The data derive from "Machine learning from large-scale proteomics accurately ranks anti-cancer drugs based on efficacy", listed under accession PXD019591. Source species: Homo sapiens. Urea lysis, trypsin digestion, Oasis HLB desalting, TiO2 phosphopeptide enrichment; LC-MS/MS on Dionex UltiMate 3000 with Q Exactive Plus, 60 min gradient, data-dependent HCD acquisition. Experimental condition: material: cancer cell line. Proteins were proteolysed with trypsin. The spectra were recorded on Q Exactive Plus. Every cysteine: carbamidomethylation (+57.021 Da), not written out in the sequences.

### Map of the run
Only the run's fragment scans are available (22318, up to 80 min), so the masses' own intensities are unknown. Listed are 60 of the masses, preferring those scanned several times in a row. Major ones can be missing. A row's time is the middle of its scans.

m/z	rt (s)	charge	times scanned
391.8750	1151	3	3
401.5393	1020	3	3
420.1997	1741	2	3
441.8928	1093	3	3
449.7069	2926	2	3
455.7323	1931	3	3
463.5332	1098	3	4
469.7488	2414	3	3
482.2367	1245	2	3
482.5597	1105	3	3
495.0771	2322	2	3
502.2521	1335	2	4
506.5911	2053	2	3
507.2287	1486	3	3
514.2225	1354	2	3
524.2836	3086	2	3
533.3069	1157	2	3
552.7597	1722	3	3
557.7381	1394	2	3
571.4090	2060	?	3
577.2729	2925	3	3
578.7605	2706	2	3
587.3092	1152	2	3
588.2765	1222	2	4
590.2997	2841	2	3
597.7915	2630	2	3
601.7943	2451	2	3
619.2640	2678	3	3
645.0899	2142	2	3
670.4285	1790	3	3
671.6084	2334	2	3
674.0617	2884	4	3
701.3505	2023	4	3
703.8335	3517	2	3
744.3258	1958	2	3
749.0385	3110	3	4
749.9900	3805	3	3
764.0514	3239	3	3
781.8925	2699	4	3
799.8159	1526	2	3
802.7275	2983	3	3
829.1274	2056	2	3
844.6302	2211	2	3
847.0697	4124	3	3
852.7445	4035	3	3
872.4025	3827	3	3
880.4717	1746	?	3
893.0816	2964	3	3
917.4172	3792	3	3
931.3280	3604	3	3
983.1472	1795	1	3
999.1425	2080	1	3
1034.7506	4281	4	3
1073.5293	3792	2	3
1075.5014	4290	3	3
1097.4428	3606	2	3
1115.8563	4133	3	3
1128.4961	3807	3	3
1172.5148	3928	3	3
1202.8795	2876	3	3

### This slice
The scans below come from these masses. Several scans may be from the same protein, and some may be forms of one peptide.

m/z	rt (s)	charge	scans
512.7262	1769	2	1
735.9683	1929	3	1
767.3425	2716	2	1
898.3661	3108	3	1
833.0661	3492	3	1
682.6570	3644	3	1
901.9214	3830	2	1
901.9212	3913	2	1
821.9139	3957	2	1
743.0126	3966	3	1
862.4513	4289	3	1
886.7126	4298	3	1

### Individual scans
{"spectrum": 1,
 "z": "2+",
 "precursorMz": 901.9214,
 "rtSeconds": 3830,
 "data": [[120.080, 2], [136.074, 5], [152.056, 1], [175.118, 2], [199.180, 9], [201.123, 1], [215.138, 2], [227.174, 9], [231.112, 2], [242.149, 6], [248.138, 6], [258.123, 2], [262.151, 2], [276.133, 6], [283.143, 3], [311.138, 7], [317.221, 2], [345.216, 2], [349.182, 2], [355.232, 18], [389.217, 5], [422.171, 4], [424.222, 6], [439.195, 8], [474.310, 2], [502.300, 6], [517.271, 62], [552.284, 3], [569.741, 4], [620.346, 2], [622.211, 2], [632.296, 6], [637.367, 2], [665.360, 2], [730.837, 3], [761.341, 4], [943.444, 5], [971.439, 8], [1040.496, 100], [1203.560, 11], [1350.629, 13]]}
Possible peptides: {"LLQFYPS[+79.9663]LEDPASSR": "99%"}
Protein: Linker for activation of T-cells family member 2 (LAT2, Q9GZY6)
Ion assignments:
175.118: y1 +R
262.151: y2 +S
349.182: y3 +S
517.271: y5 +PA
632.296: y6 +D
761.341: y7 +E
569.741: y10 2+ +PS[+79.9663]L
227.174: b2 +LL
355.232: b3 +Q
502.300: b4 +F
665.360: b5 +Y
943.444: y9-H3PO4
1040.496: y10-H3PO4
1203.560: y11-H3PO4
1350.629: y12-H3PO4
199.180: a2
474.310: a4
637.367: a5
242.149: int LQ
248.138: int QF-CO
276.133: int QF
283.143: int FY-CO
311.138: int FY
389.217: int LQF
439.195: int QFY
622.211: int PS[+79.9663]LED
120.080: Imm-F
136.074: Imm-Y

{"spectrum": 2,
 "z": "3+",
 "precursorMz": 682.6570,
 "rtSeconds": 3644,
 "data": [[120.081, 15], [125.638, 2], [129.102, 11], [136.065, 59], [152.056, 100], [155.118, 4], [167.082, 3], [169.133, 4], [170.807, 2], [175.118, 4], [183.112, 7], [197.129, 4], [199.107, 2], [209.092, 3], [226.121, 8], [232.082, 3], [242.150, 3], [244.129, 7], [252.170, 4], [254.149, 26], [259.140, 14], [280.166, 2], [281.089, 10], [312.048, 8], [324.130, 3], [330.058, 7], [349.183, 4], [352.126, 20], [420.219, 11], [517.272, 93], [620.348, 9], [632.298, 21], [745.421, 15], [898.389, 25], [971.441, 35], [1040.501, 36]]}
Compared with scan 1, this peptide measures about 243.12 Da heavier. The peaks in common include that scan's y1, y3, y5 and y6. Moved by the same mass: scan 1's b4 to 745.421 (b6 here).
Possible peptides: {"DKLLQFYPS[+79.9663]LEDPASSR": "95%"}
Protein: Linker for activation of T-cells family member 2 (LAT2, Q9GZY6)
Ion assignments:
175.118: y1 +R
349.183: y3 +SS
420.219: y4 +A
517.272: y5 +P
259.140: y5 2+
632.298: y6 +D
244.129: b2 +DK
745.421: b6
1040.501: y10-H3PO4
226.121: b2-H2O
120.081: Imm-F

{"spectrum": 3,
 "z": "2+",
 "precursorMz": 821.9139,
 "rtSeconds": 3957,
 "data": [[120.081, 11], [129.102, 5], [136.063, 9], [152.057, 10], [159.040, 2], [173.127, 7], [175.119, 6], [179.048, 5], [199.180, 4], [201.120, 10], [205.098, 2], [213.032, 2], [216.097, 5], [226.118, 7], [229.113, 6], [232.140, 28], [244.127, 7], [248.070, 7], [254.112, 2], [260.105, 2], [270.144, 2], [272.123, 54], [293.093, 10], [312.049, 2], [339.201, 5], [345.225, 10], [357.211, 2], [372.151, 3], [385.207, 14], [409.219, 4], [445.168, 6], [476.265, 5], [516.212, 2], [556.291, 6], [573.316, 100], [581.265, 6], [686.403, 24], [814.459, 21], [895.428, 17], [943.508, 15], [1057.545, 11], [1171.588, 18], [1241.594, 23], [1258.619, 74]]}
Possible peptides: {"[+43.0058]-DLISNNEQLPMLGR": "85%"}
Protein: HLA class II histocompatibility antigen gamma chain (CD74, P04233)
Ion assignments:
175.119: y1 +R
232.140: y2 +G
345.225: y3 +L
476.265: y4 +M
573.316: y5 +P
686.403: y6 +L
814.459: y7 +Q
943.508: y8 +E
1057.545: y9 +N
1171.588: y10 +N
1258.619: y11 +S
159.040: b1 +[+43.0058]-D
272.123: b2 +L
385.207: b3 +I
556.291: y5-NH3
1241.594: y11-NH3
254.112: b2-H2O
244.127: a2
357.211: a3
339.201: int QLP
372.151: int NEQ
445.168: int SNNE

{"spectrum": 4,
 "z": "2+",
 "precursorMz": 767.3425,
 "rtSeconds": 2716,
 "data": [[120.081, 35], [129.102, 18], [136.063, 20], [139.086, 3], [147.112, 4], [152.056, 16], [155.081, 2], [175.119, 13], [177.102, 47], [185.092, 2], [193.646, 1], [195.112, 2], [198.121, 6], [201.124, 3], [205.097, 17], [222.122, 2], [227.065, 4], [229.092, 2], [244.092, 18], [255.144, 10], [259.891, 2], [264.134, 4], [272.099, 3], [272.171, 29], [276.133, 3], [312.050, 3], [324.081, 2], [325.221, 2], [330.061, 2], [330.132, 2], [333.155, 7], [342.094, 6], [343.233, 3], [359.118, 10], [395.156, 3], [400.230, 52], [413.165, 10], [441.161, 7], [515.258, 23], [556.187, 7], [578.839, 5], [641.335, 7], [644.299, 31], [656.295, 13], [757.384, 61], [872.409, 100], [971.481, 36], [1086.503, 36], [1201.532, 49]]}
Possible peptides: {"GFQDDVDLEDQPR": "99%"}
Protein: Rab-like protein 6 (RABL6, Q3YEC7)
Ion assignments:
175.119: y1 +R
272.171: y2 +P
400.230: y3 +Q
515.258: y4 +D
644.299: y5 +E
757.384: y6 +L
872.409: y7 +D
971.481: y8 +V
1086.503: y9 +D
1201.532: y10 +D
205.097: b2 +GF
333.155: b3 +Q
255.144: y2-NH3
656.295: y11-H2O 2+
177.102: a2
244.092: int QD
276.133: int FQ
359.118: int QDD
120.081: Imm-F

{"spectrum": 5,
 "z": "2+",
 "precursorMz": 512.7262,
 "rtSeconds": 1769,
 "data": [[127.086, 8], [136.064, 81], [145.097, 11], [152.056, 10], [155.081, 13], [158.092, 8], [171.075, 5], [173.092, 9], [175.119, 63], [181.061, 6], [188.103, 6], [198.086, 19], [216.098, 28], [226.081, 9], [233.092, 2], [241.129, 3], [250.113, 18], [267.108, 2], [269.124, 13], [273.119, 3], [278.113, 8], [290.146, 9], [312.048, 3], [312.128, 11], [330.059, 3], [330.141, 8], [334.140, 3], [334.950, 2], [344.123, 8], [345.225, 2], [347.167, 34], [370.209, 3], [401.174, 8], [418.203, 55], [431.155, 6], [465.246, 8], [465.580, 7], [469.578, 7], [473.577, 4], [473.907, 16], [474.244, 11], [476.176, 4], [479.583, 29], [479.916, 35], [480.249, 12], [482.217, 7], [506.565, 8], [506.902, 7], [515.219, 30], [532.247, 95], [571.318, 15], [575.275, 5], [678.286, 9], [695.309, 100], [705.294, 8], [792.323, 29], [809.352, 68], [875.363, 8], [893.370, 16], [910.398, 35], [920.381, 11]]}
Possible peptides: {"[+43.0058]-ATNYNAGDR": "90%"}
Protein: Lysozyme C (LYZ, P61626)
Ion assignments:
175.119: y1 +R
290.146: y2 +D
347.167: y3 +G
418.203: y4 +A
532.247: y5 +N
695.309: y6 +Y
809.352: y7 +N
910.398: y8 +T
216.098: b2 +[+43.0058]-AT
330.141: b3 +N
678.286: b6 +YNA
158.092: y1-NH3
273.119: y2-NH3
401.174: y4-NH3
515.219: y5-NH3
792.323: y7-NH3
893.370: y8-NH3
198.086: b2-H2O
312.128: b3-H2O
476.176: b4-NH3
188.103: a2
278.113: int NY

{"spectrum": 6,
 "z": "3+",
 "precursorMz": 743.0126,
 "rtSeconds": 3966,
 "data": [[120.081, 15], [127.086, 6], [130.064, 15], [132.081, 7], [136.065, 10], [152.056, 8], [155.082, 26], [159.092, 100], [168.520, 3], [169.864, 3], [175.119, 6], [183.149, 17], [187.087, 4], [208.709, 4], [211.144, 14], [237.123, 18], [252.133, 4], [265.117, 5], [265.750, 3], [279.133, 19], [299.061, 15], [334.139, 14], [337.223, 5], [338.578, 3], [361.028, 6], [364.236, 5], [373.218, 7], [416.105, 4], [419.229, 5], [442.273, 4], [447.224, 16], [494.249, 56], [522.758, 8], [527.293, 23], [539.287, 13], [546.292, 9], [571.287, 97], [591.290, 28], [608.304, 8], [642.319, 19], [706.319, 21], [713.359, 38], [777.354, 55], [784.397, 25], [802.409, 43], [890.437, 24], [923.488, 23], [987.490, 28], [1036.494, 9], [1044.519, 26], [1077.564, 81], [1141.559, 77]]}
Possible peptides: {"TYS[+79.9663]LVGQAWPGPLADM[+15.9949]APTR": "95%"}
Protein: Linker for activation of T-cells family member 2 (LAT2, Q9GZY6)
Ion assignments:
175.119: y1 +R
373.218: y3 +PT
591.290: y5 +M[+15.9949]A
706.319: y6 +D
777.354: y7 +A
890.437: y8 +L
987.490: y9 +P
494.249: y9 2+
1044.519: y10 +G
522.758: y10 2+
1141.559: y11 +P
571.287: y11 2+
265.117: b2 +TY
527.293: y5-CH4SO
642.319: y6-CH4SO
713.359: y7-CH4SO
923.488: y9-CH4SO
1077.564: y11-CH4SO
539.287: y11-CH4SO 2+
334.139: b3-H3PO4
447.224: b4-H3PO4
546.292: b5-H3PO4
802.409: b8-H3PO4
237.123: a2
127.086: int PG-CO
155.082: int PG
183.149: int PL-CO
211.144: int PL
252.133: int PGP
159.092: Imm-W

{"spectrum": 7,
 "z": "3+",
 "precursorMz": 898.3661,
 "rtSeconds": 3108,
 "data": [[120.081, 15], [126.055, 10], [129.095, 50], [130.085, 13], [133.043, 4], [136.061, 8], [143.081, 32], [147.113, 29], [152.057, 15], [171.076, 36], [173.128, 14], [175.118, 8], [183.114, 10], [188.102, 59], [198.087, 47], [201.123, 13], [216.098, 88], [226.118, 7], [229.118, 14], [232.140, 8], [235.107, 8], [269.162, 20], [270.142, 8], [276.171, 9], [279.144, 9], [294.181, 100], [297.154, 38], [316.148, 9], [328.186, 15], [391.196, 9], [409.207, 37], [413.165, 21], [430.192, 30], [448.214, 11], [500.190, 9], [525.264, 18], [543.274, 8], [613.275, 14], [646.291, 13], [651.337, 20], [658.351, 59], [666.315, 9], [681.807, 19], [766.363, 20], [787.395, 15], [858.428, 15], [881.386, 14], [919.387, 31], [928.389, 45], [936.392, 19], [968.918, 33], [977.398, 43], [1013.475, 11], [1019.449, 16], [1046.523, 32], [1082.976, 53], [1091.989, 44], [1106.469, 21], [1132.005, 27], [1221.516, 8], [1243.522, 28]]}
Possible peptides: {"NTVDLVTTCHIHS[+79.9663]S[+79.9663]SDDEIDFK": "30%", "NTVDLVTTCHIHS[+79.9663]SS[+79.9663]DDEIDFK": "20%", "NTVDLVTTCHIHSS[+79.9663]S[+79.9663]DDEIDFK": "15%", "NTVDLVT[+79.9663]TCHIHS[+79.9663]SSDDEIDFK": "10%"}
Protein: Serine/threonine-protein phosphatase 6 regulatory subunit 3 (PPP6R3, Q5H9R7), if the peptide is right
Ion assignments for the leading candidate:
147.113: y1 +K
294.181: y2 +F
409.207: y3 +D
651.337: y5 +EI
766.363: y6 +D
881.386: y7 +D
216.098: b2 +NT
430.192: b4 +VD
543.274: b5 +L
130.085: y1-NH3
276.171: y2-H2O
391.196: y3-H2O
198.087: b2-H2O
297.154: b3-H2O
413.165: b4-NH3
525.264: b5-H2O
188.102: a2
173.128: int TV-CO
183.114: int TV-H2O
201.123: int TV
229.118: int DL
316.148: int TVD
328.186: int VDL
500.190: int TTCH
120.081: Imm-F
133.043: Imm-C(cam)

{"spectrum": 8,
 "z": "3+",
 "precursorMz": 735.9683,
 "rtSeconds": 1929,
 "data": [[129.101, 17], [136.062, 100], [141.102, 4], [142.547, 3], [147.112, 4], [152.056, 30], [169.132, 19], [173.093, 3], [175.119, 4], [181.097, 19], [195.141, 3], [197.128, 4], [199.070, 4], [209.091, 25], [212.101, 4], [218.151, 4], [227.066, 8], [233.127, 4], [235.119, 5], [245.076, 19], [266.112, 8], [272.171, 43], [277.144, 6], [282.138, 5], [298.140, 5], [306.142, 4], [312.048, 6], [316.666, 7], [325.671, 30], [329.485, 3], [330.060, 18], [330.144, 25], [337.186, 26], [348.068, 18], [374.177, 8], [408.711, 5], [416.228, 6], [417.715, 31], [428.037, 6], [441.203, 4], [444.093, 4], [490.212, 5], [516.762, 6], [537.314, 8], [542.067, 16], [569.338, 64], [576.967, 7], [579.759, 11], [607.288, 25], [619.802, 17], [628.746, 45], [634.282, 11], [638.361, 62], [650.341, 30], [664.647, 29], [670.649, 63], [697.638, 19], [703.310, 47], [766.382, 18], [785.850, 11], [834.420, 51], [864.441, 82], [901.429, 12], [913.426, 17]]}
Possible peptides: {"[-17.0265]-QPPYS[+79.9663]PHHS[+79.9663]PTPSPHGSPR": "85%", "[-17.0265]-QPPY[+79.9663]SPHHS[+79.9663]PTPSPHGSPR": "10%"}
Protein: Nuclear factor of activated T-cells, cytoplasmic 1 (NFATC1, O95644)
Ion assignments for the leading candidate:
175.119: y1 +R
272.171: y2 +P
416.228: y4 +GS
277.144: y5 2+ +H
650.341: y6 +P
325.671: y6 2+
834.420: y8 +PS
417.715: y8 2+
516.762: y10 2+ +PT
785.850: y14 2+
209.091: b2 +[-17.0265]-QP
306.142: b3 +P
316.666: y6-H2O 2+
408.711: y8-H2O 2+
619.802: y12-H3PO4 2+
181.097: a2
703.310: p-H3PO4 3+

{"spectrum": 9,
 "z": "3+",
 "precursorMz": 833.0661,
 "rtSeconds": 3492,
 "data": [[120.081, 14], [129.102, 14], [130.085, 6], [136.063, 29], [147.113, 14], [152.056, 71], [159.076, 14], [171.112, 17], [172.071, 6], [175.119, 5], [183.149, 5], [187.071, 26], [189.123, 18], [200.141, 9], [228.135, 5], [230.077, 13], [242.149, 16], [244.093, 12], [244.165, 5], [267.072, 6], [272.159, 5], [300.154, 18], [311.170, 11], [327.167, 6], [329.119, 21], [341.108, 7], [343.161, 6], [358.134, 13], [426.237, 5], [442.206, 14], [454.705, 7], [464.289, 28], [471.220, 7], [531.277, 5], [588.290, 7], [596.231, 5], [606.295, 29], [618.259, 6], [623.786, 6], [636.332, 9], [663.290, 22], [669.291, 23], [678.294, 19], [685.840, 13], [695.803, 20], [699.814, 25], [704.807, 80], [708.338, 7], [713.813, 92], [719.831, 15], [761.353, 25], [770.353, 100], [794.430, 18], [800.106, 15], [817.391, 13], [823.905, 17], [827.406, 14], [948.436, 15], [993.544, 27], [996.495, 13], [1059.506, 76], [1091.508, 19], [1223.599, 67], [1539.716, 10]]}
Possible peptides: {"TPGAVNACHLSCSALLQDNIADAV": "90%"}
Protein: Lysozyme C (LYZ, P61626)
Ion assignments:
189.123: y2 +AV
327.167: b4
426.237: b5 +V
454.705: b9 2+
678.294: b13 2+
713.813: b14 2+ +A
1539.716: b15 +L
770.353: b15 2+
948.436: b18 2+ +LQD
669.291: b13-H2O 2+
704.807: b14-H2O 2+
761.353: b15-H2O 2+
171.112: a2
228.135: a3
272.159: int SAL
300.154: int IAD
343.161: int DNI
358.134: int QDN
471.220: int LQDN

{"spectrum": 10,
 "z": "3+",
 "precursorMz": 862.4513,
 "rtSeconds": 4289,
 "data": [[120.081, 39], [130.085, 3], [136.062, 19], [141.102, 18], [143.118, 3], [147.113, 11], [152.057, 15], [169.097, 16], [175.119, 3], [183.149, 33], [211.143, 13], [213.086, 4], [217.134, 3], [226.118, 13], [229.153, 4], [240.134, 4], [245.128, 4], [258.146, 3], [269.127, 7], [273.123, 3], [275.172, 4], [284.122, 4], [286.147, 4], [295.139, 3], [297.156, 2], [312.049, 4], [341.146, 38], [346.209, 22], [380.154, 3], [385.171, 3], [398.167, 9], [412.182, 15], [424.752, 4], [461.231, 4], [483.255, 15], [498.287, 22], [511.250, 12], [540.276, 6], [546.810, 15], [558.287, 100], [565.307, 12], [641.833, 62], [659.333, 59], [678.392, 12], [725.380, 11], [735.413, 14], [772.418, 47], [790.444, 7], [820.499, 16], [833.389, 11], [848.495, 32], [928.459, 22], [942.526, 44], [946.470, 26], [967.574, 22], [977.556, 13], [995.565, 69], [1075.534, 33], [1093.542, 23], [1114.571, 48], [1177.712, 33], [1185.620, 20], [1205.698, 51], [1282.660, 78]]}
Possible peptides: {"ERPIS[+79.9663]LGIFPLPAGDGLLTPDAQK": "99%"}
Protein: C-Jun-amino-terminal kinase-interacting protein 4 (SPAG9, O60271)
Ion assignments:
147.113: y1 +K
275.172: y2 +Q
346.209: y3 +A
461.231: y4 +D
558.287: y5 +P
659.333: y6 +T
772.418: y7 +L
942.526: y9 +GL
1114.571: y11 +GD
1185.620: y12 +A
1282.660: y13 +P
641.833: y13 2+
286.147: b2 +ER
833.389: b7
946.470: b8 +I
1093.542: b9 +F
130.085: y1-NH3
258.146: y2-NH3
540.276: y5-H2O
269.127: b2-NH3
240.134: b4-NH3 2+
565.307: b5-H3PO4
678.392: b6-H3PO4
735.413: b7-H3PO4
848.495: b8-H3PO4
928.459: b8-H2O
424.752: b8-H3PO4 2+
995.565: b9-H3PO4
1075.534: b9-H2O
498.287: b9-H3PO4 2+
546.810: b10-H3PO4 2+
1205.698: b11-H3PO4
141.102: int PA-CO
169.097: int PA
183.149: int PI-CO
211.143: int PI
213.086: int PD
217.134: int FP-CO
226.118: int PAG
245.128: int FP
284.122: int PDA
341.146: int PAGD
385.171: int TPDA
398.167: int PAGDG
412.182: int PDAQ
511.250: int PAGDGL
120.081: Imm-F

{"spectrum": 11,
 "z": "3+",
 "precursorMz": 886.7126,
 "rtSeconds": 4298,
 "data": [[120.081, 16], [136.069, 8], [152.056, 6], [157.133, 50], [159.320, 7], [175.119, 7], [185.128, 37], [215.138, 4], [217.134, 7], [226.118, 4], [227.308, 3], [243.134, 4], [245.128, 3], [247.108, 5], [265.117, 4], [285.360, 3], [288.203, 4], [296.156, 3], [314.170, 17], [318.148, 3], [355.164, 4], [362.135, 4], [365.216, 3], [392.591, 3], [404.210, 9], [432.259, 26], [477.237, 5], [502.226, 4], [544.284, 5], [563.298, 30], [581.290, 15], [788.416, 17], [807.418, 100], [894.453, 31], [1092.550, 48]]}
Possible peptides: {"ALEYS[+79.9663]N[+0.9840]GIFDCQSPTSPFMGSLR": "75%", "ALEYSNGIFDCQS[+79.9663]PTSPFMGSLR with an M+1 precursor": "5%"}
Protein: Liprin-beta-1 (PPFIBP1, Q86W92)
Ion assignments for the leading candidate:
175.119: y1 +R
288.203: y2 +L
432.259: y4 +GS
563.298: y5 +M
807.418: y7 +PF
404.210: y7 2+
894.453: y8 +S
1092.550: y10 +PT
185.128: b2 +AL
314.170: b3 +E
477.237: b4 +Y
581.290: y11-H2O 2+
296.156: b3-H2O
157.133: a2
215.138: int LE-CO
217.134: int PF-CO
243.134: int LE
245.128: int PF
120.081: Imm-F

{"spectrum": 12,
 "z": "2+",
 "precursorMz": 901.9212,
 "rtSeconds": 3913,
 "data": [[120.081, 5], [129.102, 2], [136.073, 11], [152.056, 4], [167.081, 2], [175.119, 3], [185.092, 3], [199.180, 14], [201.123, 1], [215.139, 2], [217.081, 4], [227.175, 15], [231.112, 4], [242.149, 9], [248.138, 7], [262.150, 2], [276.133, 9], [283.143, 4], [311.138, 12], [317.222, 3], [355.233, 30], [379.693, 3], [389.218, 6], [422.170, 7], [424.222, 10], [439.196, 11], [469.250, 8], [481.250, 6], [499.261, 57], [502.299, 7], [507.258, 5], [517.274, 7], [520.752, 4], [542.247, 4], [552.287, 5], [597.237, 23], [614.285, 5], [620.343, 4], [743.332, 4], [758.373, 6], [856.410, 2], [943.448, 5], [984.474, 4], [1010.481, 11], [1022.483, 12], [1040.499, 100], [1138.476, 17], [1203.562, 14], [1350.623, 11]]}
Same precursor as scan 1. A modification may sit on another residue here, which would move the fragments between the two sites. Recurring here: that scan's b2, b3, b4, y1 and y2.
Possible peptides: {"LLQFYPSLEDPAS[+79.9663]SR": "90%", "LLQFYPSLEDPASS[+79.9663]R": "10%"}
Protein: Linker for activation of T-cells family member 2 (LAT2, Q9GZY6)
Ion assignments for the leading candidate:
175.119: y1 +R
262.150: y2 +S
597.237: y5 +PAS[+79.9663]
1138.476: y10
227.175: b2 +LL
355.233: b3 +Q
502.299: b4 +F
499.261: y5-H3PO4
614.285: y6-H3PO4
743.332: y7-H3PO4
856.410: y8-H3PO4
943.448: y9-H3PO4
1040.499: y10-H3PO4
520.752: y10-H3PO4 2+
1203.562: y11-H3PO4
1350.623: y12-H3PO4
199.180: a2
167.081: int PS-H2O
185.092: int PS
201.123: int SL
242.149: int LQ
248.138: int QF-CO
276.133: int QF
283.143: int FY-CO
311.138: int FY
389.218: int LQF
439.196: int QFY
542.247: int PSLED
120.081: Imm-F
136.073: Imm-Y

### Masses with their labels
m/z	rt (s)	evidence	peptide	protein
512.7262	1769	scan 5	[+43.0058]-ATNYNAGDR	LYZ
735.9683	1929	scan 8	[-17.0265]-QPPYS[+79.9663]PHHS[+79.9663]PTPSPHGSPR (site uncertain)	NFATC1
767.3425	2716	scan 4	GFQDDVDLEDQPR	RABL6
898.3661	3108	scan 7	NTVDLVTTCHIHS[+79.9663]S[+79.9663]SDDEIDFK (only a guess)	PPP6R3, if the peptide is right
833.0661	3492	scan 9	TPGAVNACHLSCSALLQDNIADAV	LYZ
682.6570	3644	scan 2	DKLLQFYPS[+79.9663]LEDPASSR	LAT2
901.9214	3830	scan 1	LLQFYPS[+79.9663]LEDPASSR	LAT2
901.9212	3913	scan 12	LLQFYPSLEDPAS[+79.9663]SR (site uncertain)	LAT2
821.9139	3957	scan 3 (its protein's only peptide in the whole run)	[+43.0058]-DLISNNEQLPMLGR	CD74 (rests on one peptide)
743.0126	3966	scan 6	TYS[+79.9663]LVGQAWPGPLADM[+15.9949]APTR	LAT2
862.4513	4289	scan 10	ERPIS[+79.9663]LGIFPLPAGDGLLTPDAQK	SPAG9
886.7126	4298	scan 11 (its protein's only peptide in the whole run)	ALEYS[+79.9663]N[+0.9840]GIFDCQSPTSPFMGSLR (modification uncertain)	PPFIBP1 (rests on one peptide)

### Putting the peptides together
- Scans 1, 2, 6 and 12: 3 peptides of Linker for activation of T-cells family member 2 (LAT2, Q9GZY6). These scans cover residues 57-76 and 78-94 of its 243 residues.
- Scans 5 and 9: 2 peptides of Lysozyme C (LYZ, P61626). These scans cover residues 60-68 and 88-111 of its 148 residues.